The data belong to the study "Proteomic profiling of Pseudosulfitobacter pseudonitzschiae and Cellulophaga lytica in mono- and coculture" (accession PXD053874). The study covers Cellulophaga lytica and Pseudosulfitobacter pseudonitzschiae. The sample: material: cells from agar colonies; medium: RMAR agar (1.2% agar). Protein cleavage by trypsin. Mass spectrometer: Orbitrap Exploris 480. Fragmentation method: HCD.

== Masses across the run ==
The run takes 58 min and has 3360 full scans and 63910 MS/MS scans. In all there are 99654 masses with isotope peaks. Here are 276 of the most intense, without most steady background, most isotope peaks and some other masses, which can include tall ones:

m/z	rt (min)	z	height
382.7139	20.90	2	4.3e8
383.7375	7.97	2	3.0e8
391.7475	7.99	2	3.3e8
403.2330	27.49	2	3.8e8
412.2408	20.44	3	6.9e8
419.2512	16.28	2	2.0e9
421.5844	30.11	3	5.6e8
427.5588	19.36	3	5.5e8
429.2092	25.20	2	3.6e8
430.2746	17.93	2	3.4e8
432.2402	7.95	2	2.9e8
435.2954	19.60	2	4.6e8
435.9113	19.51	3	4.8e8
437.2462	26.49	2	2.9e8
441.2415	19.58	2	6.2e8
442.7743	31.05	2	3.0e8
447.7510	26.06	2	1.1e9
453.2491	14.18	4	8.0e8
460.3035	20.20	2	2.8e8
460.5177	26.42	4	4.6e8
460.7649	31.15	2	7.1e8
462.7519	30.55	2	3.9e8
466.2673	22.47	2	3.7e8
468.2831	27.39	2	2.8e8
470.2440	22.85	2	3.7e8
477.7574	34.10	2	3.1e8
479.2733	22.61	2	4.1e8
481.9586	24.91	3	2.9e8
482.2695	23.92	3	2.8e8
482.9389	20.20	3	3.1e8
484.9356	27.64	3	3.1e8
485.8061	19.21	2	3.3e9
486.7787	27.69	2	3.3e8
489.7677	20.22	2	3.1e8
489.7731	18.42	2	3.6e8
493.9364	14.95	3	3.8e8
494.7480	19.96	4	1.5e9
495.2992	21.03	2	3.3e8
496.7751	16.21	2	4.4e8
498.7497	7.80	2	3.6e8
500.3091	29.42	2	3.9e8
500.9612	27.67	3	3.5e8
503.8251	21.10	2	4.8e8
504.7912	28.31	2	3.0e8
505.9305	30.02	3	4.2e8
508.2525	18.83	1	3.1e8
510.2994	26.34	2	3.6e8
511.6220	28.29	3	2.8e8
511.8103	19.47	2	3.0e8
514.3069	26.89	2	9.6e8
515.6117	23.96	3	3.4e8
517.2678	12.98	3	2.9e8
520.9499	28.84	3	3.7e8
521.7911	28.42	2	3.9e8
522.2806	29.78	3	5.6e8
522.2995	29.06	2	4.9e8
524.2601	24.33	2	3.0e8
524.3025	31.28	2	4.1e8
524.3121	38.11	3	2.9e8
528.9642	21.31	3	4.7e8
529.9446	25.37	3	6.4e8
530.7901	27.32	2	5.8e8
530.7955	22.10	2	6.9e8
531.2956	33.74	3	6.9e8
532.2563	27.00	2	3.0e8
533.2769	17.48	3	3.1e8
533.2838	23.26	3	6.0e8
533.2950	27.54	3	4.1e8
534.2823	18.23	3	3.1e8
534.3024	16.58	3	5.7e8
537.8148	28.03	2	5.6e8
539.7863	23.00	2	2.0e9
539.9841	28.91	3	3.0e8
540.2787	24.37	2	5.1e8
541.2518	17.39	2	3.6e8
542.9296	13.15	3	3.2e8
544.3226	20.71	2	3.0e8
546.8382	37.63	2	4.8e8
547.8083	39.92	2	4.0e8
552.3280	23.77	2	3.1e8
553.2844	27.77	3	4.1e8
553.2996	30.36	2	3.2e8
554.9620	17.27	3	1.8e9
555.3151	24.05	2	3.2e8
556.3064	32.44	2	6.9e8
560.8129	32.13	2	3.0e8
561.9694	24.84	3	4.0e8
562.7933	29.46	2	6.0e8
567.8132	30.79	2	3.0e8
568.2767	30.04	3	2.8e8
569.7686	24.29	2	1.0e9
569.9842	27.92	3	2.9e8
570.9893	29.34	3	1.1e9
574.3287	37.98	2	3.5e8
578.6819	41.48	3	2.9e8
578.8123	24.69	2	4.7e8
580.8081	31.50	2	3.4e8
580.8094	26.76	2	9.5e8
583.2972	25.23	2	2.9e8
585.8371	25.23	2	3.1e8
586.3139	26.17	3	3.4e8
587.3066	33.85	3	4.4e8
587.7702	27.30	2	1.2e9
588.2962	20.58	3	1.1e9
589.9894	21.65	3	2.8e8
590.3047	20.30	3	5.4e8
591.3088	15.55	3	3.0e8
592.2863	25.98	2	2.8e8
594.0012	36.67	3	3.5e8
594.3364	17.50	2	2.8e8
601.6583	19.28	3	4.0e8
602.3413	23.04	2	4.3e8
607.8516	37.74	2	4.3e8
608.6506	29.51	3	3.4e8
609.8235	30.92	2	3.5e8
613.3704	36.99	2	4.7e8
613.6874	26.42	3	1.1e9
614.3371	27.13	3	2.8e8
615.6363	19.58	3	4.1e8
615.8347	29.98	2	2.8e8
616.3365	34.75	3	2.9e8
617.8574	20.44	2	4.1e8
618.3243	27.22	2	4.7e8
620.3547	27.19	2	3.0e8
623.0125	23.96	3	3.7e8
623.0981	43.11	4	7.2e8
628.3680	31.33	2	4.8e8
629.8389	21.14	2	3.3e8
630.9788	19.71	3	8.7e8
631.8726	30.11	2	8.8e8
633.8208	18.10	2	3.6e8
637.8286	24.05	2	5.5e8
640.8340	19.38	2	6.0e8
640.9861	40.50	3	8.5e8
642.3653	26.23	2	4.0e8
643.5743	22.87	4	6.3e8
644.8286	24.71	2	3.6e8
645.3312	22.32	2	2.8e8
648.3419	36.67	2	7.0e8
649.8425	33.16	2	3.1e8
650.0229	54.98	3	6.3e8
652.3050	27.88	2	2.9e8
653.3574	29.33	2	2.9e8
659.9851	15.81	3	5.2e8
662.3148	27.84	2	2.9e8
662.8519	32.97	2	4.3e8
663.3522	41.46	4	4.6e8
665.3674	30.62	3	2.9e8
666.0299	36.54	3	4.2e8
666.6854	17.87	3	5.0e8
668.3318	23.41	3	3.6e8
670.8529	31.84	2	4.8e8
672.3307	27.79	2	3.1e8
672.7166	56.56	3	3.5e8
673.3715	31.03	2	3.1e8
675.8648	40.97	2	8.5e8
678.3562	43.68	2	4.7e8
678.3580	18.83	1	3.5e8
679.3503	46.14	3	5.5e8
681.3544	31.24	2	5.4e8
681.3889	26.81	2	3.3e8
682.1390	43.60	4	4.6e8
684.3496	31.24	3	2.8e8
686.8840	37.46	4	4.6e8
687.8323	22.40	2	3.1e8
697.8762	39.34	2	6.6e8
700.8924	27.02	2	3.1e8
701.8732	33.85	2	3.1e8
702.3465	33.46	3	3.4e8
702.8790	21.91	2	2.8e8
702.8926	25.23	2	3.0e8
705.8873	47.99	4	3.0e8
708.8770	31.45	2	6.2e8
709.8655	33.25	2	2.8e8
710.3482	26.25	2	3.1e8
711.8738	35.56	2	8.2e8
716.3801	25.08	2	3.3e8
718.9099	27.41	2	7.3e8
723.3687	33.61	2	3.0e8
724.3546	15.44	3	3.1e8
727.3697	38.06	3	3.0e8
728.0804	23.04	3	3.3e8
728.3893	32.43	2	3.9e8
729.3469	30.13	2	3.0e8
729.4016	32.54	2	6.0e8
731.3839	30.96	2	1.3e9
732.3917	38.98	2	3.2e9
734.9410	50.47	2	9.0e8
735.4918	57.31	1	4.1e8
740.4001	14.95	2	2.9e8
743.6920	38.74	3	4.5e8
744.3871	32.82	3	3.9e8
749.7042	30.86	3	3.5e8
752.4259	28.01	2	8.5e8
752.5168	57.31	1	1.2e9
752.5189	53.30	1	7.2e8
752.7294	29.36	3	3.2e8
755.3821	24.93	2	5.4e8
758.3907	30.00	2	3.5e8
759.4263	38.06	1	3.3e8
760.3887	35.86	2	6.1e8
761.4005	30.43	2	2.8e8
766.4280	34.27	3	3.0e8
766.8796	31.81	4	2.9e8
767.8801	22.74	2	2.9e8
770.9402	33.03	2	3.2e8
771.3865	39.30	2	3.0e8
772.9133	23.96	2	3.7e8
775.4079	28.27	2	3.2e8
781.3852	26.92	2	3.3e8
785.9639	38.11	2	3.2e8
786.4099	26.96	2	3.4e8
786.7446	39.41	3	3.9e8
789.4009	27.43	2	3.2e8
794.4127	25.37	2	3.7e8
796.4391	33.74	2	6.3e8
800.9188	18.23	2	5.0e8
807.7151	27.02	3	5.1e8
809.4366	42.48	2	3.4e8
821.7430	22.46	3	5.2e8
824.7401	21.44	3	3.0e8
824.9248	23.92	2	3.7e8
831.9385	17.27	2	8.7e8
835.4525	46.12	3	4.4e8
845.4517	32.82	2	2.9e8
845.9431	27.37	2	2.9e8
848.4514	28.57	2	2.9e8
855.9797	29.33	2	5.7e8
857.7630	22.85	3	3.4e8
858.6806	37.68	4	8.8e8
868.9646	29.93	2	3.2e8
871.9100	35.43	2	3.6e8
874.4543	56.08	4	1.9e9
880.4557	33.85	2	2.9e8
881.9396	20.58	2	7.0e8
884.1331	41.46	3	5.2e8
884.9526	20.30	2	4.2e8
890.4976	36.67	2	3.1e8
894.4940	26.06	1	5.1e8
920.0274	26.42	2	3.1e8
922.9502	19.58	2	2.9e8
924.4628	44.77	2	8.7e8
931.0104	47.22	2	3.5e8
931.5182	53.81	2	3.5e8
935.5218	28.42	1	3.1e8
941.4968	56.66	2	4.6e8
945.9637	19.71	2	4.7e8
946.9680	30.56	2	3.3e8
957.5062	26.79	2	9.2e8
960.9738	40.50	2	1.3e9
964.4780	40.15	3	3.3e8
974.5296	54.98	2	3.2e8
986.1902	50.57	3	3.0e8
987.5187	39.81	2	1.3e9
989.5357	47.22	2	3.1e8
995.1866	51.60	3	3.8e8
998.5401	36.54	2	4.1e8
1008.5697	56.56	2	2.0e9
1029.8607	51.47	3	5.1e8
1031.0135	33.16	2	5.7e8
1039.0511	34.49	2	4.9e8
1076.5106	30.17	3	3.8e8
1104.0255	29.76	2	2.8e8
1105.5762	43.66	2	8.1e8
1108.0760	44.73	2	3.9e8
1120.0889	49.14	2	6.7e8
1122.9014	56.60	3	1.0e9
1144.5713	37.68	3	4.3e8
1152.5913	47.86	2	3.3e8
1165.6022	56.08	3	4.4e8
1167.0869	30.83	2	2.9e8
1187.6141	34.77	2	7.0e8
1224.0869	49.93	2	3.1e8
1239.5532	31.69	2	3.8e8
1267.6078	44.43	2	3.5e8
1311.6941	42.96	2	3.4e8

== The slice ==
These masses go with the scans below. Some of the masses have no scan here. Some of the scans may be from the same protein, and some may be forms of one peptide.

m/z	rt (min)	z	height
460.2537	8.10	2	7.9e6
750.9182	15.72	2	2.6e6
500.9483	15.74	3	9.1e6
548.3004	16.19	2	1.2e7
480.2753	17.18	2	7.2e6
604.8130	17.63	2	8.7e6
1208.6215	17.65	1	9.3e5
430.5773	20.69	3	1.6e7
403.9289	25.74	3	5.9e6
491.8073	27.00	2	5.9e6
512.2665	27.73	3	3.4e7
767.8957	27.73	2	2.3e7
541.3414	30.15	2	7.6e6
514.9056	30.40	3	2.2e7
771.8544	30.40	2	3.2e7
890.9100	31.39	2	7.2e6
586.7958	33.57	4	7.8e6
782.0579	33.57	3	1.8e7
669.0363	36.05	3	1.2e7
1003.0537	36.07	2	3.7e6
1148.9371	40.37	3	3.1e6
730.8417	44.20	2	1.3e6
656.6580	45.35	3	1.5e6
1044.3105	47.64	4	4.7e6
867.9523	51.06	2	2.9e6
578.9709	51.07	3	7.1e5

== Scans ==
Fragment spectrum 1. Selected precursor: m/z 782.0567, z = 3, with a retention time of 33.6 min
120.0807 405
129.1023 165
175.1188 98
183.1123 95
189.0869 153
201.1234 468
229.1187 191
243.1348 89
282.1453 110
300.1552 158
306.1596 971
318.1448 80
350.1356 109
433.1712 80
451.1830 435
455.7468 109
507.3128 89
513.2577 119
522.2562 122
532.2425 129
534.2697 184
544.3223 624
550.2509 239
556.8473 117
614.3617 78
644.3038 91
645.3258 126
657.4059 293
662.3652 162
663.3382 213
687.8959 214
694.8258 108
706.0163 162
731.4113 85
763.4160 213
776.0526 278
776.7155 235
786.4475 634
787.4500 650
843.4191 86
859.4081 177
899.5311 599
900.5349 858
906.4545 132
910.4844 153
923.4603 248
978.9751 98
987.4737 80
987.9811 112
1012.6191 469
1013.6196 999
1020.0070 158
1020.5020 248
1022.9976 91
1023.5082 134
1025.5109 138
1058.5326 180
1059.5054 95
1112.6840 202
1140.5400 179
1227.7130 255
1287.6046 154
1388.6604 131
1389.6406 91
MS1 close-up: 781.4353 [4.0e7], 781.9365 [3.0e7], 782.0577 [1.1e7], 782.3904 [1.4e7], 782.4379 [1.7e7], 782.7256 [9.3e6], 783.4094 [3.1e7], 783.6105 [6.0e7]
Interpretation: EVAAQKDTITFDDFTKLDMR
Confidence: confident
Ions assigned: 120.0807 [immonium F], 175.1188 [y1], 201.1234 [a2], 229.1187 [b2], 282.1453 [b3-H2O], 300.1552 [b3], 306.1596 [y2], 455.7468 [y7 2+], 513.2577 [y8 2+], 534.2697 [y4], 644.3038 [y10 2+], 662.3652 [y5], 694.8258 [y11 2+], 706.0163 [y18 3+], 763.4160 [y6], 776.0526 [precursor-H2O 3+], 843.4191 [b8], 859.4081 [y14 2+], 910.4844 [y7], 923.4603 [y15 2+], 978.9751 [y16-NH3 2+], 987.4737 [y16 2+], 987.9811 [y16 2+ M+1], 1020.0070 [b18 2+], 1020.5020 [b18 2+ M+1], 1022.9976 [y17 2+], 1023.5082 [y17 2+ M+1], 1025.5109 [y8], 1058.5326 [y18 2+], 1140.5400 [y9], 1287.6046 [y10], 1388.6604 [y11]
Likely co-fragmented peptide: TSFDVLIEIPKGSR/2 at m/z 781.44, with 189.0869 [b2], 451.1830 [b4], 544.3223 [y5], 550.2509 [b5], 657.4059 [y6], 663.3382 [b6], 786.4475 [y7], 899.5311 [y8], 1012.6191 [y9]

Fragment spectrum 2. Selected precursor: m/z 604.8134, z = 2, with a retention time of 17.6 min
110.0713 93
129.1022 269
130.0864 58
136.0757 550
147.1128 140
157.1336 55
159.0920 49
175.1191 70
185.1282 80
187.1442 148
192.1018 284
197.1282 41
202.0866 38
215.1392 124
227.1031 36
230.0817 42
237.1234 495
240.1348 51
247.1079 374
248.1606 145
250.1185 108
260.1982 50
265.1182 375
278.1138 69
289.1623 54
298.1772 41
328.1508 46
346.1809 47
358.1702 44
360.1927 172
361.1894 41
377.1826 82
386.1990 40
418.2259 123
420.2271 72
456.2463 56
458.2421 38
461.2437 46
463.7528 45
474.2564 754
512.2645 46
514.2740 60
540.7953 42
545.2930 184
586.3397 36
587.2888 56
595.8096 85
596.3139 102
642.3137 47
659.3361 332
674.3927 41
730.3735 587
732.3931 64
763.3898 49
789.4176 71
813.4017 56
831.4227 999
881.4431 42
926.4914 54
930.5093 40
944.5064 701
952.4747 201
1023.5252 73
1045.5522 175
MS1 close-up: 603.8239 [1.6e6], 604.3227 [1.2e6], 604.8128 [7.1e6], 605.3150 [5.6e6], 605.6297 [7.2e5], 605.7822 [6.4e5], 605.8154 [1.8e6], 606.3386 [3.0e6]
Interpretation: YTLTANAPETK
Confidence: confident
Ions assigned: 129.1022 [y1-H2O], 130.0864 [y1-NH3], 136.0757 [immonium Y], 147.1128 [y1], 187.1442 [internal TL-CO], 197.1282 [internal TL-H2O], 215.1392 [internal TL], 227.1031 [internal PE], 237.1234 [a2], 247.1079 [b2-H2O], 248.1606 [y2], 265.1182 [b2], 328.1508 [internal PET], 358.1702 [internal TANA], 360.1927 [b3-H2O], 456.2463 [y4-H2O], 461.2437 [b4-H2O], 463.7528 [y9-H2O 2+], 474.2564 [y4], 514.2740 [y10-H2O 2+], 545.2930 [y5], 595.8096 [precursor-H2O 2+], 596.3139 [precursor-H2O 2+ M+1], 642.3137 [y6-NH3], 659.3361 [y6], 730.3735 [y7], 831.4227 [y8], 926.4914 [y9-H2O], 944.5064 [y9], 1045.5522 [y10]

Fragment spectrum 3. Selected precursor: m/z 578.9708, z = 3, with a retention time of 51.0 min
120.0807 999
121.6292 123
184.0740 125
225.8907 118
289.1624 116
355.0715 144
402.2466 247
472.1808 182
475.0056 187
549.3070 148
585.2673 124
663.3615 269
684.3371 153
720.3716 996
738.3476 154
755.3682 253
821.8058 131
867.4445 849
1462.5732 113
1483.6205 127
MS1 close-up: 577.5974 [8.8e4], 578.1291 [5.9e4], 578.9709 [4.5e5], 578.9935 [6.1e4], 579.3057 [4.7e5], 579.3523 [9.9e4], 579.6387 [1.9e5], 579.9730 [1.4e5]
Interpretation: NNNELVAIFGNFINR
Confidence: confident
Ions assigned: 120.0807 [immonium F], 289.1624 [y2], 402.2466 [y3], 472.1808 [b4], 549.3070 [y4], 585.2673 [b5], 663.3615 [y5], 684.3371 [b6], 720.3716 [y6], 738.3476 [b7-NH3], 755.3682 [b7], 867.4445 [y7]

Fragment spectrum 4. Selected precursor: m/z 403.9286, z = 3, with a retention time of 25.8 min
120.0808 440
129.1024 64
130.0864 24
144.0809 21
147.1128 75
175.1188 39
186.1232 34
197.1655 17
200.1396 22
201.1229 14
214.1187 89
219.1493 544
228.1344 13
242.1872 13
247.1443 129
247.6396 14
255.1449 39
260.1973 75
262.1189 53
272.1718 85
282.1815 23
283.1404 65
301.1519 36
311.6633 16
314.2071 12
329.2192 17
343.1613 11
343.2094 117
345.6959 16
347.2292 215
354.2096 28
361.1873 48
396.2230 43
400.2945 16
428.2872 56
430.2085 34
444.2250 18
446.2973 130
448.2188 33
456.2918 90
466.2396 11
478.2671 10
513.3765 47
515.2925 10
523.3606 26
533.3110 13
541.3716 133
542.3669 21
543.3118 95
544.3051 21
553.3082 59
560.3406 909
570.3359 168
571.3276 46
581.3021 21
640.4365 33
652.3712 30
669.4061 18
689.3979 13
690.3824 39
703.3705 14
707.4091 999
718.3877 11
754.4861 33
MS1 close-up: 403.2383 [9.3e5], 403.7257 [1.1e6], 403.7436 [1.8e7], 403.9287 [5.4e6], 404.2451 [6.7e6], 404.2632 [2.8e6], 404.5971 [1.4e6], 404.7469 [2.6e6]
Interpretation: KVTVLVNLAPR
Confidence: confident
Ions assigned: 175.1188 [y1], 255.1449 [y2-NH3], 272.1718 [y2], 329.2192 [b3], 343.2094 [y3], 400.2945 [a4], 428.2872 [b4], 456.2918 [y4], 513.3765 [a5], 523.3606 [b5-H2O], 541.3716 [b5], 553.3082 [y5-NH3], 570.3359 [y5], 640.4365 [b6], 669.4061 [y6], 754.4861 [b7]
Likely co-fragmented peptide: VFNVSLK/2 at m/z 403.74, with 147.1128 [y1], 247.1443 [b2], 260.1973 [y2], 347.2292 [y3], 361.1873 [b3], 446.2973 [y4], 560.3406 [y5], 707.4091 [y6]

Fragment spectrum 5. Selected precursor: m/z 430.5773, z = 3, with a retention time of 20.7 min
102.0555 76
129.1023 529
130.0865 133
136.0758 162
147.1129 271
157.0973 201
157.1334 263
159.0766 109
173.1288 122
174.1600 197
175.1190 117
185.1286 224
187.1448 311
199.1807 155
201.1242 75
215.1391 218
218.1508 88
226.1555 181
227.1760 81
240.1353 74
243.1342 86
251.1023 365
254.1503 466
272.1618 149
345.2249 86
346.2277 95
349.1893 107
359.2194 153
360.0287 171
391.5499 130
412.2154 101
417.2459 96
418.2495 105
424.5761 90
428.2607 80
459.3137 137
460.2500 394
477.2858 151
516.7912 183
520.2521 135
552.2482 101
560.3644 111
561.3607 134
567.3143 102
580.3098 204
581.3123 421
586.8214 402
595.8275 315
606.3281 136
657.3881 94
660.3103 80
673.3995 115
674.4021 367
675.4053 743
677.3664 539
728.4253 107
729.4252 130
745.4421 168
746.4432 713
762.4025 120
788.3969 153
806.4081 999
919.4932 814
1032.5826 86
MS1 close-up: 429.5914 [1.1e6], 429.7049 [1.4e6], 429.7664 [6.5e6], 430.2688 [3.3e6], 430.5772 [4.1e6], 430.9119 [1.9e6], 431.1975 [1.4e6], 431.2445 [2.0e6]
Interpretation: VGTIIEAEKMAK
Confidence: confident
Ions assigned: 102.0555 [immonium E], 129.1023 [a2], 130.0865 [y1-NH3], 147.1129 [y1], 157.0973 [b2], 159.0766 [internal GT], 187.1448 [internal TI-CO], 199.1807 [internal II-CO], 201.1242 [y2-NH3], 215.1391 [internal TI], 218.1508 [y2], 227.1760 [internal II], 240.1353 [b3-H2O], 243.1342 [internal IE], 254.1503 [internal GTI-H2O], 272.1618 [internal GTI], 349.1893 [y3], 424.5761 [precursor-H2O 3+], 460.2500 [y8 2+], 477.2858 [y4], 516.7912 [y9 2+], 567.3143 [y10 2+], 586.8214 [y11-H2O 2+], 595.8275 [y11 2+], 606.3281 [y5], 677.3664 [y6], 788.3969 [y7-H2O], 806.4081 [y7], 919.4932 [y8], 1032.5826 [y9]

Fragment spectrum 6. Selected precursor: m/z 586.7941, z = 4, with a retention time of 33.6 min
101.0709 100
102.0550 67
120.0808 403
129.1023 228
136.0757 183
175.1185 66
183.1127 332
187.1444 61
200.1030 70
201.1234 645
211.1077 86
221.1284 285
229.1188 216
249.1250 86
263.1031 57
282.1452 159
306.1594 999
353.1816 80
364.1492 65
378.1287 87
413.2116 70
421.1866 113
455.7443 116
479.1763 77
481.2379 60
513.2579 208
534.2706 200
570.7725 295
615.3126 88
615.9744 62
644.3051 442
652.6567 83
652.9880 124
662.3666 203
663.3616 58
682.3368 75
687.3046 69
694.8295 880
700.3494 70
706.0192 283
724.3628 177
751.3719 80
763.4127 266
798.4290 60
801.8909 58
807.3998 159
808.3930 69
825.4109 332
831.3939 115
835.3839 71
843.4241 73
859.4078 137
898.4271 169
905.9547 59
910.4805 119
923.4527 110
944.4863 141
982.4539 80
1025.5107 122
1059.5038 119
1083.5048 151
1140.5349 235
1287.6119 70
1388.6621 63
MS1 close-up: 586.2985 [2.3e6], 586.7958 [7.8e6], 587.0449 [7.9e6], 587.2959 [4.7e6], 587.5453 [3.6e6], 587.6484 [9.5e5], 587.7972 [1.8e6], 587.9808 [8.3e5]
The same neutral mass as scan 1, in a different charge state and at about the same time. The peaks in common include that scan's y9, y10, y10 2+, y11, y11 2+, y14 2+, y15 2+ and y18 3+.
Interpretation: EVAAQKDTITFDDFTKLDMR
Confidence: confident
Ions assigned: 101.0709 [immonium Q], 102.0550 [a1], 120.0808 [immonium F], 175.1185 [y1], 200.1030 [internal AQ], 201.1234 [a2], 211.1077 [b2-H2O], 221.1284 [internal TF-CO], 229.1188 [b2], 249.1250 [internal TF], 263.1031 [internal FD], 282.1452 [b3-H2O], 306.1594 [y2], 353.1816 [b4-H2O], 364.1492 [internal TFD], 378.1287 [internal FDD], 413.2116 [b8-H2O 2+], 421.1866 [y3], 455.7443 [y7 2+], 479.1763 [internal TFDD], 481.2379 [b5-H2O], 513.2579 [y8 2+], 534.2706 [y4], 570.7725 [y9 2+], 615.9744 [y15 3+], 644.3051 [y10 2+], 662.3666 [y5], 682.3368 [y17 3+], 694.8295 [y11 2+], 706.0192 [y18 3+], 724.3628 [b7-H2O], 751.3719 [y12 2+], 763.4127 [y6], 801.8909 [y13 2+], 825.4109 [b8-H2O], 843.4241 [b8], 859.4078 [y14 2+], 905.9547 [b16 2+], 910.4805 [y7], 923.4527 [y15 2+], 1025.5107 [y8], 1140.5349 [y9], 1287.6119 [y10], 1388.6621 [y11]

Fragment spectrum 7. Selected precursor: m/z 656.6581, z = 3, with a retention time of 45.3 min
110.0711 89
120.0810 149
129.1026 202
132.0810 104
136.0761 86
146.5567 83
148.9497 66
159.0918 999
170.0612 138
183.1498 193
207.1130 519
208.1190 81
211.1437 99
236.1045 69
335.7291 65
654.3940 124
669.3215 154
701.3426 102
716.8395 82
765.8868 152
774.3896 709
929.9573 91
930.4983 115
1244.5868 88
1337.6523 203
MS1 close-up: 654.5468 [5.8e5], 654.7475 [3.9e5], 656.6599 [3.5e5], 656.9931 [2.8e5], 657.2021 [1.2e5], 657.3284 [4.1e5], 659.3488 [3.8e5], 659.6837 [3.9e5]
Interpretation: SFWPIYDEFEKELHK
Confidence: probable
Ions assigned: 110.0711 [immonium H], 120.0810 [immonium F], 129.1026 [y1-H2O], 136.0761 [immonium Y], 159.0918 [immonium W], 183.1498 [internal PI-CO], 207.1130 [a2], 211.1437 [internal PI], 654.3940 [y5], 669.3215 [y10 2+], 765.8868 [y12-NH3 2+], 774.3896 [y12 2+], 930.4983 [y7], 1337.6523 [y10]

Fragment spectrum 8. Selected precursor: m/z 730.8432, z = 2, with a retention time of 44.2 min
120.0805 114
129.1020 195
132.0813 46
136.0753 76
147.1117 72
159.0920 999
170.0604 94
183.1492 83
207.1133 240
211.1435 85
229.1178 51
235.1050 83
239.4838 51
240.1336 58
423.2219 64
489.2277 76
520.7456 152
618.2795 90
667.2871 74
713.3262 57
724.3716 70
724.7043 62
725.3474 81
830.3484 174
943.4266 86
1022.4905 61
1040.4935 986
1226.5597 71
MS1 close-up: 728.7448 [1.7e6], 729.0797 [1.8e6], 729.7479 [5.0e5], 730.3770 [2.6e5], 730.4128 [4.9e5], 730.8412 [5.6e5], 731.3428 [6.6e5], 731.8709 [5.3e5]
Relative to scan 7, this peptide measures about 507.28 Da lighter. Shifted by that mass, divided by the ion's charge: that scan's y5 to 147.1117 (y1 here), y7 to 423.2219 (y3 here), y12 2+ to 520.7456 (y8 2+ here).
Interpretation: SFWPIYDEFEK
Confidence: confident
Ions assigned: 120.0805 [immonium F], 129.1020 [y1-H2O], 136.0753 [immonium Y], 147.1117 [y1], 159.0920 [immonium W], 183.1492 [internal PI-CO], 207.1133 [a2], 211.1435 [internal PI], 235.1050 [b2], 423.2219 [y3], 489.2277 [internal PIYD], 520.7456 [y8 2+], 667.2871 [y5], 830.3484 [y6], 943.4266 [y7], 1040.4935 [y8], 1226.5597 [y9]

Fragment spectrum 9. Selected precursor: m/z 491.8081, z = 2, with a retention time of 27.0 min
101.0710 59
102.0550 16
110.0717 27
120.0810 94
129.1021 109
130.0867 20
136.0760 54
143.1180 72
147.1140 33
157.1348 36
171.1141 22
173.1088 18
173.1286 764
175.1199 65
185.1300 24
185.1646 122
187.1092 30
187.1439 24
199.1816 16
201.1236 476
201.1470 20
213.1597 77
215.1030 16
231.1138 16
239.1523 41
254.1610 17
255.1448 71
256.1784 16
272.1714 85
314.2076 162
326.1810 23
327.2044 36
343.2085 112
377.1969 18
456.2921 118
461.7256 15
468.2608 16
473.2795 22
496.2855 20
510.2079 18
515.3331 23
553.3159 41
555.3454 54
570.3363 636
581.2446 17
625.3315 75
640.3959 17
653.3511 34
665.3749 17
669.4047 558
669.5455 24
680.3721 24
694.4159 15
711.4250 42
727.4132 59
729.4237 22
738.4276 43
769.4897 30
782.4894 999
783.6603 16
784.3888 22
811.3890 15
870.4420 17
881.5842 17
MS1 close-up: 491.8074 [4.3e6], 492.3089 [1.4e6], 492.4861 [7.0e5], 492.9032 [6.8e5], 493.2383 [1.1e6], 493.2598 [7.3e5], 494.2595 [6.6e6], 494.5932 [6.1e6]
Relative to scan 4, the neutral mass is about 227.16 Da lighter. The peaks in common include that scan's y1, y2, y3, y4, y5 and y6. Moved by the same mass: scan 4's b4 to 201.1236 (b2 here), b5 to 314.2076 (b3 here).
Interpretation: TVLVNLAPR
Confidence: confident
Ions assigned: 157.1348 [internal LA-CO], 173.1286 [a2], 175.1199 [y1], 185.1300 [internal LA], 185.1646 [internal VL-CO], 201.1236 [b2], 213.1597 [internal VL], 254.1610 [y2-H2O], 255.1448 [y2-NH3], 272.1714 [y2], 314.2076 [b3], 326.1810 [y3-NH3], 327.2044 [internal LVN], 343.2085 [y3], 456.2921 [y4], 570.3363 [y5], 669.4047 [y6], 694.4159 [b7-NH3], 782.4894 [y7]

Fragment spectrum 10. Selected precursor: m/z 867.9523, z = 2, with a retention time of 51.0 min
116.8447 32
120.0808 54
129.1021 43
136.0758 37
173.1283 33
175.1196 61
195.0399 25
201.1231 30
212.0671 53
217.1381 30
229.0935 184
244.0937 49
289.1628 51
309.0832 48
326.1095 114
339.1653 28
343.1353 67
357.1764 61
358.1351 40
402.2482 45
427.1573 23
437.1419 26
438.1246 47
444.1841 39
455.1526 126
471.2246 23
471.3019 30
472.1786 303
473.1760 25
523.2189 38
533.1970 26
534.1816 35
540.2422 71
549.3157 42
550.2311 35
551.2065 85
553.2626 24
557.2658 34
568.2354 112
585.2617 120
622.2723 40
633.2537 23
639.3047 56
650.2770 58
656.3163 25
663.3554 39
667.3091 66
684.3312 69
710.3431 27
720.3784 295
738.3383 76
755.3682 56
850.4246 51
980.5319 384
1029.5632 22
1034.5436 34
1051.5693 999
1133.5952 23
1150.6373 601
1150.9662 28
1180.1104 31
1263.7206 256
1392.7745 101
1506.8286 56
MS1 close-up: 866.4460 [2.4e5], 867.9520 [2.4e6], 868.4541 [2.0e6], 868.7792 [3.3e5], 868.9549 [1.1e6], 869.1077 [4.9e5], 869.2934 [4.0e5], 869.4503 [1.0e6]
Same neutral mass as scan 3, in a different charge state and at about the same time. Recurring here: scan 3's b5, b6, b7, y2, y3, y4, y5 and y6.
Interpretation: NNNELVAIFGNFINR
Confidence: confident
Ions assigned: 120.0808 [immonium F], 175.1196 [y1], 212.0671 [b2-NH3], 229.0935 [b2], 244.0937 [internal NE], 289.1628 [y2], 326.1095 [b3-NH3], 339.1653 [internal NEL-H2O], 343.1353 [b3], 357.1764 [internal NEL], 358.1351 [internal NNE], 402.2482 [y3], 444.1841 [a4], 455.1526 [b4-NH3], 472.1786 [b4], 549.3157 [y4], 557.2658 [a5], 568.2354 [b5-NH3], 585.2617 [b5], 663.3554 [y5], 667.3091 [b6-NH3], 684.3312 [b6], 720.3784 [y6], 738.3383 [b7-NH3], 755.3682 [b7], 850.4246 [y7-NH3], 980.5319 [y8], 1034.5436 [y9-NH3], 1051.5693 [y9], 1150.6373 [y10], 1263.7206 [y11], 1392.7745 [y12]

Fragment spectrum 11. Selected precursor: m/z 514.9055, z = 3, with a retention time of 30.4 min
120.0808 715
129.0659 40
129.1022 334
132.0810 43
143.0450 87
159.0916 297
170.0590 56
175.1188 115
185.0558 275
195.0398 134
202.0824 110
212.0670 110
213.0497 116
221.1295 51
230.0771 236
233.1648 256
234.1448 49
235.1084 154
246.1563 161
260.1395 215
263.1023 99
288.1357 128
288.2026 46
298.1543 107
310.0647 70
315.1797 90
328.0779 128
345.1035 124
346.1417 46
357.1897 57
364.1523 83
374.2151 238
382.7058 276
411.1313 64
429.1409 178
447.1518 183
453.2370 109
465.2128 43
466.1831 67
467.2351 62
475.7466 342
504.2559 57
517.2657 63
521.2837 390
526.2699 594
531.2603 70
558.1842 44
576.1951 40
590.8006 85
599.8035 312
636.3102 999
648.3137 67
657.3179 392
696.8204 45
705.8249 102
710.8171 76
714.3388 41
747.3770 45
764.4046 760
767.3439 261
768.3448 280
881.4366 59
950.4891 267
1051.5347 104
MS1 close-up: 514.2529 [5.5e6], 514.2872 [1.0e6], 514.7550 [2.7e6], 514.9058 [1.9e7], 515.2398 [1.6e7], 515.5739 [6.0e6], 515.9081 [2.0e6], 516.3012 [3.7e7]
Interpretation: DNDFTWKDFQAR
Confidence: confident
Ions assigned: 120.0808 [immonium F], 159.0916 [immonium W], 175.1188 [y1], 202.0824 [a2], 212.0670 [b2-H2O], 213.0497 [b2-NH3], 230.0771 [b2], 235.1084 [internal DF-CO], 246.1563 [y2], 260.1395 [internal TW-CO], 263.1023 [internal DF], 288.1357 [internal TW], 315.1797 [internal WK], 328.0779 [b3-NH3], 345.1035 [b3], 346.1417 [internal DFT-H2O], 357.1897 [y3-NH3], 364.1523 [internal DFT], 374.2151 [y3], 382.7058 [y6 2+], 467.2351 [y7-NH3 2+], 475.7466 [y7 2+], 504.2559 [y4-NH3], 517.2657 [y8-H2O 2+], 521.2837 [y4], 526.2699 [y8 2+], 531.2603 [internal TWKD], 576.1951 [b5-NH3], 590.8006 [y9-H2O 2+], 599.8035 [y9 2+], 636.3102 [y5], 648.3137 [y10-H2O 2+], 657.3179 [y10 2+], 705.8249 [y11-NH3 2+], 714.3388 [y11 2+], 747.3770 [y6-NH3], 764.4046 [y6], 950.4891 [y7], 1051.5347 [y8]

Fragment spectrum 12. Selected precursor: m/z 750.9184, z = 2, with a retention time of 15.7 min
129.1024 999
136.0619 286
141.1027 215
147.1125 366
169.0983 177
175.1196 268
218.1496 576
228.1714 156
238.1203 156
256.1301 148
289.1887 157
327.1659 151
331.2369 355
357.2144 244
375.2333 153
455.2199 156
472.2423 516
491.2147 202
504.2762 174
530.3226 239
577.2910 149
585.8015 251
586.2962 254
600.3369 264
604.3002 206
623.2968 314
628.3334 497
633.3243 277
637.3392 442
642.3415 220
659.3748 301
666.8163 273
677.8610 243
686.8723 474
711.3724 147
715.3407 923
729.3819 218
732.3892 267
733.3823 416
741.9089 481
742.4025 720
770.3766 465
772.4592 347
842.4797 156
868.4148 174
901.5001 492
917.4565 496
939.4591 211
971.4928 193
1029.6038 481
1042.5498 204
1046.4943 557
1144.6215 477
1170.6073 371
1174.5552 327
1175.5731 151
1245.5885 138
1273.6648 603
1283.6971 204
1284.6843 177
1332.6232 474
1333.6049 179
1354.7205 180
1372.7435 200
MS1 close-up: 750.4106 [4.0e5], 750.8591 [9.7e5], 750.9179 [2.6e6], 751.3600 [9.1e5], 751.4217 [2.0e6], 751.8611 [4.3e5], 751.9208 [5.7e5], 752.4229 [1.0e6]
Interpretation: KVEDKEIEAQLAK
Confidence: confident
Ions assigned: 129.1024 [y1-H2O], 147.1125 [y1], 218.1496 [y2], 228.1714 [b2], 331.2369 [y3], 357.2144 [b3], 455.2199 [b4-NH3], 472.2423 [b4], 530.3226 [y5], 577.2910 [b10-NH3 2+], 585.8015 [b10 2+], 600.3369 [b5], 628.3334 [y11-H2O 2+], 637.3392 [y11 2+], 642.3415 [b11 2+], 659.3748 [y6], 677.8610 [b12 2+], 686.8723 [y12 2+], 711.3724 [b6-H2O], 729.3819 [b6], 741.9089 [precursor-H2O 2+], 742.4025 [precursor-NH3 2+], 772.4592 [y7], 901.5001 [y8], 971.4928 [b8], 1029.6038 [y9], 1042.5498 [b9], 1144.6215 [y10], 1170.6073 [b10], 1273.6648 [y11], 1283.6971 [b11], 1354.7205 [b12], 1372.7435 [y12]

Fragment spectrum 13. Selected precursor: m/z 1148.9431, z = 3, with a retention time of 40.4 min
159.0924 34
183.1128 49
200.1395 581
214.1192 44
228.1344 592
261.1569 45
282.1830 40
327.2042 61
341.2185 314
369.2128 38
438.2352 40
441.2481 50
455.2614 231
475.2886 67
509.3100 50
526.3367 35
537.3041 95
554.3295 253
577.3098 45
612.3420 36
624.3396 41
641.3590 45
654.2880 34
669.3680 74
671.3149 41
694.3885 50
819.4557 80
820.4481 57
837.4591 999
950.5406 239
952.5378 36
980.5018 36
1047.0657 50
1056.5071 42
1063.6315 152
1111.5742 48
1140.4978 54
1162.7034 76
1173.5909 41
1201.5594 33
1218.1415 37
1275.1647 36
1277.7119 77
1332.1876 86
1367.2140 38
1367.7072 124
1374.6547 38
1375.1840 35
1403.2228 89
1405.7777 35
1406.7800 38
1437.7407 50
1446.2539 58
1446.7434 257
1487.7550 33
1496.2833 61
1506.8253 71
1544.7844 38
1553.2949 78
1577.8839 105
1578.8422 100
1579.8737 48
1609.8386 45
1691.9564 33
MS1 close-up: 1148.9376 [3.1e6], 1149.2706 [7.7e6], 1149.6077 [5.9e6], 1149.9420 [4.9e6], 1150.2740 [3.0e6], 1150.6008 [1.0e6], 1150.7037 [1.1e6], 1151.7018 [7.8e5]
Interpretation: NILNVSAANNNVEWNTIATQDVLLPAGHTINK
Confidence: probable
Ions assigned: 159.0924 [immonium W], 200.1395 [a2], 214.1192 [internal NV], 228.1344 [b2], 261.1569 [y2], 282.1830 [internal LPA], 327.2042 [internal LNV], 341.2185 [b3], 438.2352 [b4-NH3], 455.2614 [b4], 475.2886 [y4], 526.3367 [a5], 537.3041 [b5-NH3], 554.3295 [b5], 577.3098 [internal PAGHTI], 612.3420 [y5], 624.3396 [b6-NH3], 641.3590 [b6], 669.3680 [y6], 694.3885 [b7-H2O], 819.4557 [y8-H2O], 837.4591 [y8], 950.5406 [y9], 1063.6315 [y10], 1162.7034 [y11], 1277.7119 [y12], 1367.2140 [y25 2+], 1405.7777 [y13], 1406.7800 [y13 M+1], 1437.7407 [y27-NH3 2+], 1446.2539 [y27 2+], 1506.8253 [y14], 1577.8839 [y15]

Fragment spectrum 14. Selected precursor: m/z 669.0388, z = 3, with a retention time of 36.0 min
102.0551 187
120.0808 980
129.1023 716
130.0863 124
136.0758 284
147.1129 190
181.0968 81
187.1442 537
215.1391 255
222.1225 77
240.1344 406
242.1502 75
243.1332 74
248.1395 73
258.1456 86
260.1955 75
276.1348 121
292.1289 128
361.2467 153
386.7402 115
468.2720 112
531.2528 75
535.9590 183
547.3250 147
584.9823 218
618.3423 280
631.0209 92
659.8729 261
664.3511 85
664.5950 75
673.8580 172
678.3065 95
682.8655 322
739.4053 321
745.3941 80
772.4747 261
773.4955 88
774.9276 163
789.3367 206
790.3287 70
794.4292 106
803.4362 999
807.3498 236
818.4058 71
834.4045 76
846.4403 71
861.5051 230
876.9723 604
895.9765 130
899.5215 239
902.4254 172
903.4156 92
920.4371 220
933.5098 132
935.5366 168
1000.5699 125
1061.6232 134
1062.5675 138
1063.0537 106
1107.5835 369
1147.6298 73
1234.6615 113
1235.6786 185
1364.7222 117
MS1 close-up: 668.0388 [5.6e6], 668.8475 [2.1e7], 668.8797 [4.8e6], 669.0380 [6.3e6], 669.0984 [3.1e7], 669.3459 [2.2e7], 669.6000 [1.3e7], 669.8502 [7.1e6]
Interpretation: TIVSGIAESFTPEEIVGKK
Confidence: probable
Ions assigned: 102.0551 [immonium E], 120.0808 [immonium F], 129.1023 [y1-H2O], 130.0863 [y1-NH3], 147.1129 [y1], 187.1442 [a2], 215.1391 [b2], 240.1344 [internal SGI-H2O], 242.1502 [internal GIA], 258.1456 [internal SGI], 673.8580 [y12-NH3 2+], 794.4292 [y15-NH3 2+], 846.4403 [y16 2+], 895.9765 [y17 2+], 899.5215 [y8], 1000.5699 [y9], 1147.6298 [y10], 1234.6615 [y11]

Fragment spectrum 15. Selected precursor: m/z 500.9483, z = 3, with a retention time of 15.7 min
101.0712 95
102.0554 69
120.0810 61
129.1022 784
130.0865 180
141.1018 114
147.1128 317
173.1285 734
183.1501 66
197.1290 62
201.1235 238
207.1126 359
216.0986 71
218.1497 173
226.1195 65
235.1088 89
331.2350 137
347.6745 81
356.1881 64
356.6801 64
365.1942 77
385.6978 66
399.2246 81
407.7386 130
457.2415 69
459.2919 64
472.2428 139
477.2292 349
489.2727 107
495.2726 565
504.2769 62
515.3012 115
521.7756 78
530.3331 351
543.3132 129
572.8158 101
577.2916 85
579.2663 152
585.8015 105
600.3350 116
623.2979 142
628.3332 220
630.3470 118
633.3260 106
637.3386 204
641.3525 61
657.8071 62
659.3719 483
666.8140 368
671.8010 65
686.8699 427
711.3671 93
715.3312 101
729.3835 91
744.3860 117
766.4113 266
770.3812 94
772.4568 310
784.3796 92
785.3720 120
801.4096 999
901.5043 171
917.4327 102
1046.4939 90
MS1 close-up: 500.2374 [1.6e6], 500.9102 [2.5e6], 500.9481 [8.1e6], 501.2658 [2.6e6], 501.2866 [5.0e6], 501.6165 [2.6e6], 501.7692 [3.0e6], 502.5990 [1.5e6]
Same neutral mass as scan 12, at another charge and at about the same time. Shared peaks include that scan's y2, y3, y5, y6, y7, y8, y11 2+ and y12 2+.
Interpretation: KVEDKEIEAQLAK
Confidence: confident
Ions assigned: 101.0712 [immonium Q], 102.0554 [immonium E], 129.1022 [y1-H2O], 130.0865 [y1-NH3], 147.1128 [y1], 201.1235 [y2-NH3], 218.1497 [y2], 331.2350 [y3], 356.1881 [b6-H2O 2+], 356.6801 [b6-NH3 2+], 365.1942 [b6 2+], 459.2919 [y4], 472.2428 [b4], 495.2726 [precursor-NH3 3+], 515.3012 [y9 2+], 521.7756 [b9 2+], 530.3331 [y5], 572.8158 [y10 2+], 577.2916 [b10-NH3 2+], 585.8015 [b10 2+], 600.3350 [b5], 628.3332 [y11-H2O 2+], 637.3386 [y11 2+], 641.3525 [y6-H2O], 659.3719 [y6], 686.8699 [y12 2+], 711.3671 [b6-H2O], 729.3835 [b6], 772.4568 [y7], 901.5043 [y8]
Likely co-fragmented peptide: APSAQEFHEETVR/3 at m/z 500.91, with 504.2769 [y4], 633.3260 [y5], 770.3812 [y6], 1046.4939 [y8]

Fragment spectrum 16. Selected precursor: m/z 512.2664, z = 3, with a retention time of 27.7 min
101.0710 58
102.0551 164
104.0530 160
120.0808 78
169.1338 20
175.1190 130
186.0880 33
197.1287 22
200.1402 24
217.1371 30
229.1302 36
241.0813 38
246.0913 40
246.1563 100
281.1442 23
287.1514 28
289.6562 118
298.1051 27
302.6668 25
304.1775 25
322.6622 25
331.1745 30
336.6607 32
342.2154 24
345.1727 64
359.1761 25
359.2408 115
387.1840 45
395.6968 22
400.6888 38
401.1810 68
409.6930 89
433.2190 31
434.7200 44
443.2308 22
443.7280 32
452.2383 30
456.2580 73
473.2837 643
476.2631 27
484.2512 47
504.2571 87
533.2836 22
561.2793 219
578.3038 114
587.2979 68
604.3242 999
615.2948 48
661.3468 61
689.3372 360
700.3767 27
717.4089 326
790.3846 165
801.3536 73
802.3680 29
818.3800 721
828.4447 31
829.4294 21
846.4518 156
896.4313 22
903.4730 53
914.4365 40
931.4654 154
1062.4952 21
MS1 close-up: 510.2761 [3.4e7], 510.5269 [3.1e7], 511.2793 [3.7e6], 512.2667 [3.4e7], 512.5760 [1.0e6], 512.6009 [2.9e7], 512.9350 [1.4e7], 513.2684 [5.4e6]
Interpretation: FREAGQELMNLAR
Confidence: confident
Ions assigned: 101.0710 [immonium Q], 102.0551 [immonium E], 104.0530 [immonium M], 120.0808 [immonium F], 175.1190 [y1], 186.0880 [internal GQ], 229.1302 [y2-NH3], 246.0913 [internal MN], 246.1563 [y2], 281.1442 [b5 2+], 287.1514 [b2-NH3], 302.6668 [y5 2+], 304.1775 [b2], 336.6607 [b6-NH3 2+], 342.2154 [y3-NH3], 345.1727 [b6 2+], 359.1761 [internal LMN], 359.2408 [y3], 400.6888 [b7-H2O 2+], 401.1810 [b7-NH3 2+], 409.6930 [b7 2+], 433.2190 [b3], 456.2580 [y4-NH3], 473.2837 [y4], 476.2631 [a4], 504.2571 [b4], 533.2836 [a5], 561.2793 [b5], 587.2979 [y5-NH3], 604.3242 [y5], 661.3468 [a6], 689.3372 [b6], 700.3767 [y6-NH3], 717.4089 [y6], 790.3846 [a7], 801.3536 [b7-NH3], 818.3800 [b7], 828.4447 [y7-H2O], 829.4294 [y7-NH3], 846.4518 [y7], 903.4730 [a8], 914.4365 [b8-NH3], 931.4654 [b8], 1062.4952 [b9]

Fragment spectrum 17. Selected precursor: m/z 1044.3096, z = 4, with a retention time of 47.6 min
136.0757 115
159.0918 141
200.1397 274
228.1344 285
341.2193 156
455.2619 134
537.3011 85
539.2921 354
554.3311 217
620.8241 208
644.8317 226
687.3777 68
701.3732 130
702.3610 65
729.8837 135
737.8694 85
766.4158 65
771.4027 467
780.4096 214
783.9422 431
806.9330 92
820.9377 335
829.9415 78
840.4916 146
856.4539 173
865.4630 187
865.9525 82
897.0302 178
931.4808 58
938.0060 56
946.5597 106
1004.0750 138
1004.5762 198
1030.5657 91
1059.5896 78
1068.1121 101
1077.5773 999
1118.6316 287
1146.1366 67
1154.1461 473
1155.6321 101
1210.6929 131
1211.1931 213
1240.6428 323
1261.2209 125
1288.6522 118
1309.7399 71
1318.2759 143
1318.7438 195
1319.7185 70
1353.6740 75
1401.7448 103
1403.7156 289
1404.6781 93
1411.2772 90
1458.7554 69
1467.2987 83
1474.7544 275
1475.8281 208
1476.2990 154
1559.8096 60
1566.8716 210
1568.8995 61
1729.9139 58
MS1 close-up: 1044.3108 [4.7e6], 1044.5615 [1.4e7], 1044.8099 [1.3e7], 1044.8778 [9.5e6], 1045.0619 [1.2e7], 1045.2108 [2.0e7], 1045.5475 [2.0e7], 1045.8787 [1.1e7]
Against scan 13, this peptide measures about 729.40 Da heavier. The peaks in common include scan 13's b2, b3, b4 and b5. Shifted by that mass: that scan's y8 to 1566.8716 (y14 here).
Interpretation: NILNVSAANNNVEWNTIATQDVLLPAGHTINKAELLFR
Confidence: probable
Ions assigned: 159.0918 [immonium W], 200.1397 [a2], 228.1344 [b2], 341.2193 [b3], 455.2619 [b4], 537.3011 [b5-NH3], 554.3311 [b5], 766.4158 [b8-NH3], 783.9422 [y14 2+], 840.4916 [y15 2+], 897.0302 [y16 2+], 946.5597 [y17 2+], 1004.0750 [y18 2+], 1004.5762 [y18 2+ M+1], 1059.5896 [y19-NH3 2+], 1068.1121 [y19 2+], 1118.6316 [y20 2+], 1154.1461 [y21 2+], 1210.6929 [y22 2+], 1211.1931 [y22 2+ M+1], 1240.6428 [y34 3+], 1261.2209 [y23 2+], 1309.7399 [y24-NH3 2+], 1353.6740 [b13], 1411.2772 [y25 2+], 1467.2987 [y26-NH3 2+], 1566.8716 [y14]
Likely co-fragmented peptide: YNQLLRIEEELGTVAYYPQMDAFKIK/3 at m/z 1044.88, with 1030.5657 [b8], 1077.5773 [y9], 1288.6522 [b10], 1401.7448 [b11], 1458.7554 [b12], 1559.8096 [b13], 1729.9139 [b15]

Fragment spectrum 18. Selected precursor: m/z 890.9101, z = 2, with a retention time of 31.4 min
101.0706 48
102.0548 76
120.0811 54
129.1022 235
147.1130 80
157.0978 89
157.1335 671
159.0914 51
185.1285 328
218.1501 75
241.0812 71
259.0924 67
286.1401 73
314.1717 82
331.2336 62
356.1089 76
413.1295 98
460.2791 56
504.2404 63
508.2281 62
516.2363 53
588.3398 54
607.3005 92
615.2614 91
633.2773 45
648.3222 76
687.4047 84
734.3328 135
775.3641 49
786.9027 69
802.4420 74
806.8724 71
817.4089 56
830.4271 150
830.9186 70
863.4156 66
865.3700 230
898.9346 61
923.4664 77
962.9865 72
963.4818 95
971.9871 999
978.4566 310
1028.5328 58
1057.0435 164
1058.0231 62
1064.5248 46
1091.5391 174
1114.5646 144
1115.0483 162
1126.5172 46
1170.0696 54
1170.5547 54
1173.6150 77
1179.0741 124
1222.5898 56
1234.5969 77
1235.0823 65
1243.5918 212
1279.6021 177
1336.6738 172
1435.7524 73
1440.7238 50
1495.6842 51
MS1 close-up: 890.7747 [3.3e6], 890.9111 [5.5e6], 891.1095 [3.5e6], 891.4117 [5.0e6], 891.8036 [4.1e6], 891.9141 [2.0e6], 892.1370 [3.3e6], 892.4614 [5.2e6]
Interpretation: GVESEGMILMTENADGK
Confidence: confident
Ions assigned: 102.0548 [immonium E], 129.1022 [a2], 147.1130 [y1], 157.0978 [b2], 286.1401 [b3], 504.2404 [y5], 633.2773 [y6], 734.3328 [y7], 865.3700 [y8], 978.4566 [y9], 1091.5391 [y10], 1222.5898 [y11], 1279.6021 [y12], 1495.6842 [y14]
Likely co-fragmented peptide: AIEEDGLPWSHVYNEKDVQEIAK/3 at m/z 890.78, with 185.1285 [b2], 218.1501 [y2], 314.1717 [b3], 331.2336 [y3], 460.2791 [y4], 588.3398 [y5], 615.2614 [b6], 687.4047 [y6], 1173.6150 [y10], 1336.6738 [y11], 1435.7524 [y12]

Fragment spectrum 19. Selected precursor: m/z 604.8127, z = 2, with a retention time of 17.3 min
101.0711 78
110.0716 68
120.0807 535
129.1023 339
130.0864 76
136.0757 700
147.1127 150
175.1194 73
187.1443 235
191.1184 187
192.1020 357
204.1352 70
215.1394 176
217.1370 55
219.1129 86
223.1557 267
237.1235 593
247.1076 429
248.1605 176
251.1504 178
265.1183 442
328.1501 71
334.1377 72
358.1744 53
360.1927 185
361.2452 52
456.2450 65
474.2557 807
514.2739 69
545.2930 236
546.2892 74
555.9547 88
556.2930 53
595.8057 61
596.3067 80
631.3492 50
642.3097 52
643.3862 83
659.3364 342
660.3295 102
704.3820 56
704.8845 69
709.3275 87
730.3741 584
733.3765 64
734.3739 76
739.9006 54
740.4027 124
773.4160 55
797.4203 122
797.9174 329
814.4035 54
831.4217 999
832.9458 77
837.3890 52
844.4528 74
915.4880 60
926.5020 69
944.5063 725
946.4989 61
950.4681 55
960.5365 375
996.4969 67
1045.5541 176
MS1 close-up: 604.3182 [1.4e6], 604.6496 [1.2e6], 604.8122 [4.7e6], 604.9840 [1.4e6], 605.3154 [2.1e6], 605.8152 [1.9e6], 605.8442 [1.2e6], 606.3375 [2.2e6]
Same precursor as scan 2 and at about the same time. Recurring here: scan 2's y2, y4, y5, y6, y7, y8, y9 and y10.
Interpretation: YTLTANAPETK
Confidence: confident
Ions assigned: 129.1023 [y1-H2O], 130.0864 [y1-NH3], 136.0757 [immonium Y], 147.1127 [y1], 187.1443 [internal TL-CO], 215.1394 [internal TL], 237.1235 [a2], 247.1076 [b2-H2O], 248.1605 [y2], 265.1183 [b2], 328.1501 [internal PET], 358.1744 [internal TANA], 360.1927 [b3-H2O], 456.2450 [y4-H2O], 474.2557 [y4], 514.2739 [y10-H2O 2+], 545.2930 [y5], 595.8057 [precursor-H2O 2+], 596.3067 [precursor-H2O 2+ M+1], 642.3097 [y6-NH3], 659.3364 [y6], 730.3741 [y7], 814.4035 [b8-H2O], 831.4217 [y8], 926.5020 [y9-H2O], 944.5063 [y9], 1045.5541 [y10]

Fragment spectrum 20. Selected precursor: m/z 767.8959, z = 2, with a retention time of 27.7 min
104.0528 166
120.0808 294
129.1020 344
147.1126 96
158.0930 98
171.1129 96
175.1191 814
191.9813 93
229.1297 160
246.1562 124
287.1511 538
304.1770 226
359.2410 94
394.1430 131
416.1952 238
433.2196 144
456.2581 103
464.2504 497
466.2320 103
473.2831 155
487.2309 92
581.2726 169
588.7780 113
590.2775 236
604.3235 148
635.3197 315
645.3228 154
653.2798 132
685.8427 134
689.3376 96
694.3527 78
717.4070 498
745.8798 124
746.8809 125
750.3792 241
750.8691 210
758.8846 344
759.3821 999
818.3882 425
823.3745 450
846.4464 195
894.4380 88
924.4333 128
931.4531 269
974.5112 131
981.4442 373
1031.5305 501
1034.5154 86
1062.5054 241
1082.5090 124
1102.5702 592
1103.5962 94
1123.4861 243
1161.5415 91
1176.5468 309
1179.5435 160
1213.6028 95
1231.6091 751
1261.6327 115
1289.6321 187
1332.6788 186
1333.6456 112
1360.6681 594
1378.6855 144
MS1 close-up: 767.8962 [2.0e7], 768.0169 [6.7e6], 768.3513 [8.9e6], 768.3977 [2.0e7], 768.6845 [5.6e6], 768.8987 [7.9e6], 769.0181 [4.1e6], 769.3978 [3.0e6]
The same neutral mass as scan 16, in a different charge state and at about the same time. Recurring here: that scan's b9, y1, y2, y3, y4, y5, y6 and y7.
Interpretation: FREAGQELMNLAR
Confidence: confident
Ions assigned: 104.0528 [immonium M], 120.0808 [immonium F], 158.0930 [y1-NH3], 175.1191 [y1], 229.1297 [y2-NH3], 246.1562 [y2], 287.1511 [b2-NH3], 304.1770 [b2], 359.2410 [y3], 416.1952 [b3-NH3], 433.2196 [b3], 456.2581 [y4-NH3], 466.2320 [b8 2+], 473.2831 [y4], 487.2309 [b4-NH3], 588.7780 [b10 2+], 604.3235 [y5], 645.3228 [b11 2+], 685.8427 [y12-NH3 2+], 689.3376 [b6], 694.3527 [y12 2+], 717.4070 [y6], 758.8846 [precursor-H2O 2+], 759.3821 [precursor-NH3 2+], 846.4464 [y7], 974.5112 [y8], 1031.5305 [y9], 1034.5154 [a9], 1062.5054 [b9], 1102.5702 [y10], 1176.5468 [b10], 1213.6028 [y11-H2O], 1231.6091 [y11], 1261.6327 [a11], 1289.6321 [b11], 1332.6788 [a12], 1360.6681 [b12]

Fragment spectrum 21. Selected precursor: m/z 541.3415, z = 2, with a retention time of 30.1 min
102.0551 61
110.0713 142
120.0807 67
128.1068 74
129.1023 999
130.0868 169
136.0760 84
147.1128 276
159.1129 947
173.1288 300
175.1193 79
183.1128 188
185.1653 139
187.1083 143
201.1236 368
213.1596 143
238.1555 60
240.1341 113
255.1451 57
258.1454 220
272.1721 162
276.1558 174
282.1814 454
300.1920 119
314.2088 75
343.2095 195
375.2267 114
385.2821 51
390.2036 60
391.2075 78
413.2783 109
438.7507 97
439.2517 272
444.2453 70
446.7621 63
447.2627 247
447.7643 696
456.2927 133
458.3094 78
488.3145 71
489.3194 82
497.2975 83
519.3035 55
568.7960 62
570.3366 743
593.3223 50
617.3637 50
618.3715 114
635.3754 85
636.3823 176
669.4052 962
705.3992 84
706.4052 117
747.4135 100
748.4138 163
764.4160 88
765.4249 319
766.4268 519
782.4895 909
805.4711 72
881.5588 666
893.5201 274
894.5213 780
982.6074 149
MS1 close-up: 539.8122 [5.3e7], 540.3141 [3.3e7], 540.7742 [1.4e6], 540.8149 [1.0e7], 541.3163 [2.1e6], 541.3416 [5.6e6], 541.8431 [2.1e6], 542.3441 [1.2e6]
Relative to scan 9, the neutral mass is about 99.07 Da heavier. Recurring here: scan 9's y1, y2, y3, y4, y5, y6 and y7. Moved by the same mass: scan 9's b2 to 300.1920 (b3 here), b3 to 413.2783 (b4 here).
Interpretation: VTVLVNLAPR
Confidence: confident
Ions assigned: 173.1288 [a2], 175.1193 [y1], 183.1128 [b2-H2O], 201.1236 [b2], 255.1451 [y2-NH3], 272.1721 [y2], 282.1814 [b3-H2O], 300.1920 [b3], 314.2088 [internal TVL], 343.2095 [y3], 385.2821 [a4], 413.2783 [b4], 456.2927 [y4], 570.3366 [y5], 669.4052 [y6], 782.4895 [y7], 881.5588 [y8], 982.6074 [y9]

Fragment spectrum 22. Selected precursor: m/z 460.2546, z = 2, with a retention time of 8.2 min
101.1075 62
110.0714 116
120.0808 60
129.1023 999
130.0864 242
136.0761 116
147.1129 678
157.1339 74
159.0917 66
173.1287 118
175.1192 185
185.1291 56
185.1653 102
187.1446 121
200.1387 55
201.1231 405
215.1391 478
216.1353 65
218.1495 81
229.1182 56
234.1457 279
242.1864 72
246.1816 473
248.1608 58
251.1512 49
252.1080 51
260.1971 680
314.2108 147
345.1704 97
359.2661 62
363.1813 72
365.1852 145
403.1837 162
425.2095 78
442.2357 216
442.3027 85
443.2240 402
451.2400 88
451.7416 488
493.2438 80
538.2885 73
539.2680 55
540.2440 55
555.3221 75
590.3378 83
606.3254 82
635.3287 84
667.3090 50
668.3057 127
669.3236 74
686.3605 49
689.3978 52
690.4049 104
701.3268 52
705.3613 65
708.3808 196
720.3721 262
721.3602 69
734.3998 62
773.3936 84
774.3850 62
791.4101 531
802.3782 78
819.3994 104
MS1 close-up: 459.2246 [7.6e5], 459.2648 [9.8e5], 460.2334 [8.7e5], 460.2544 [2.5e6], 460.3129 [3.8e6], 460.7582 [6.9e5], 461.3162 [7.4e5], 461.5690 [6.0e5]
Interpretation: KANLQMSK
Confidence: confident
Ions assigned: 101.1075 [a1], 129.1023 [y1-H2O], 130.0864 [y1-NH3], 147.1129 [y1], 200.1387 [b2], 216.1353 [y2-H2O], 234.1457 [y2], 365.1852 [y3], 451.7416 [precursor-NH3 2+], 493.2438 [y4], 538.2885 [b5-NH3], 555.3221 [b5], 606.3254 [y5], 686.3605 [b6], 720.3721 [y6], 773.3936 [b7], 774.3850 [y7-NH3], 791.4101 [y7]

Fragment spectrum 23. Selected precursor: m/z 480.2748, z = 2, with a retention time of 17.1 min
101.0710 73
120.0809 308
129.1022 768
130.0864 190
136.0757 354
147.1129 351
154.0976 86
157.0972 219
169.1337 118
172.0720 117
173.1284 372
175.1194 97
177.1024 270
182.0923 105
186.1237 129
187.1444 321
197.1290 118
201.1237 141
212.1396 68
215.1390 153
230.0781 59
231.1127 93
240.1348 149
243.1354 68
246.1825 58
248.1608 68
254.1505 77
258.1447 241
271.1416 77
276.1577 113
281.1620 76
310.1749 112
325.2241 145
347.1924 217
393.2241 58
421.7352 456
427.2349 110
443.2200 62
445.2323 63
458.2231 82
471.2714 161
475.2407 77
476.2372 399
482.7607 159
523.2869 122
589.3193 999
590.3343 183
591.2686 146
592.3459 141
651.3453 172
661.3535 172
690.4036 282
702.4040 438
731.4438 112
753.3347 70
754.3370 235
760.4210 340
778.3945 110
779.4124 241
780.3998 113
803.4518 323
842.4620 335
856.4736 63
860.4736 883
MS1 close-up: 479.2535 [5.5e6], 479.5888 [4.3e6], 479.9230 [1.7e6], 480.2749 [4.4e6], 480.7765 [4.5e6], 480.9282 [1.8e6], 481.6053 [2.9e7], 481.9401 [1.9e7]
Against scan 5, the neutral mass is about 330.18 Da lighter. Recurring here: scan 5's b2 and y1. Shifted by that mass: that scan's y5 to 276.1577 (y2 here), y6 to 347.1924 (y3 here), y7 to 476.2372 (y4 here), y8 to 589.3193 (y5 here), y9 to 702.4040 (y6 here).
Interpretation: VGTIIEAEK
Confidence: confident
Ions assigned: 129.1022 [a2], 130.0864 [y1-NH3], 147.1129 [y1], 157.0972 [b2], 187.1444 [internal TI-CO], 197.1290 [internal TI-H2O], 215.1390 [internal TI], 240.1348 [b3-H2O], 243.1354 [internal IE], 258.1447 [b3], 276.1577 [y2], 347.1924 [y3], 393.2241 [y7-H2O 2+], 421.7352 [y8-H2O 2+], 458.2231 [y4-H2O], 471.2714 [precursor-H2O 2+], 476.2372 [y4], 589.3193 [y5], 702.4040 [y6], 803.4518 [y7], 842.4620 [y8-H2O], 860.4736 [y8]

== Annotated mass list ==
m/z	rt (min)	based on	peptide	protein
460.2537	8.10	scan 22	KANLQMSK	metG
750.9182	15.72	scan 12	KVEDKEIEAQLAK	metG
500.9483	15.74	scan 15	KVEDKEIEAQLAK	metG
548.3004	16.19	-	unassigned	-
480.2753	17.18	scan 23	VGTIIEAEK	metG
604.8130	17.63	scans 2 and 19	YTLTANAPETK	metG
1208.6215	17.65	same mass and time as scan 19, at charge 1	YTLTANAPETK	metG
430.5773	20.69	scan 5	VGTIIEAEKMAK	metG
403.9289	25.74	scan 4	KVTVLVNLAPR	metG
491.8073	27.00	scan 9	TVLVNLAPR	metG
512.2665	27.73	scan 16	FREAGQELMNLAR	metG
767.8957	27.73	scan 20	FREAGQELMNLAR	metG
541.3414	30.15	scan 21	VTVLVNLAPR	metG
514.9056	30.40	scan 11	DNDFTWKDFQAR	metG
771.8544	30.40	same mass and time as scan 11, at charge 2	DNDFTWKDFQAR	metG
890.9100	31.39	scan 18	GVESEGMILMTENADGK	metG
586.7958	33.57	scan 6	EVAAQKDTITFDDFTKLDMR	metG
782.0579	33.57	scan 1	EVAAQKDTITFDDFTKLDMR	metG
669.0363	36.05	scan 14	TIVSGIAESFTPEEIVGKK	metG
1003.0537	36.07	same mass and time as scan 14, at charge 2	TIVSGIAESFTPEEIVGKK	metG
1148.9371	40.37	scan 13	NILNVSAANNNVEWNTIATQDVLLPAGHTINK	metG
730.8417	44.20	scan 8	SFWPIYDEFEK	Sensor of ECF-type sigma factor (F0RIN0)
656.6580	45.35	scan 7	SFWPIYDEFEKELHK	Sensor of ECF-type sigma factor (F0RIN0)
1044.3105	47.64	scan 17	NILNVSAANNNVEWNTIATQDVLLPAGHTINKAELLFR	metG
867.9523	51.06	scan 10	NNNELVAIFGNFINR	metG
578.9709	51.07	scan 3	NNNELVAIFGNFINR	metG

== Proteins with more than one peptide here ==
- Scans 1, 2, 3, 4, 5, 6, 9, 10, 11, 12, 13, 14, 15, 16, 17, 18, 19, 20, 21, 22 and 23: 16 peptides of Methionine--tRNA ligase (metG, F0RBD4). These scans cover residues 366-403, 449-461, 514-564, 570-609, 626-654 and 658-674 of its 692 residues.
- Scans 7 and 8: 2 peptides of Sensor of ECF-type sigma factor (Celly_2557, F0RIN0). These scans cover residues 52-66 of its 149 residues.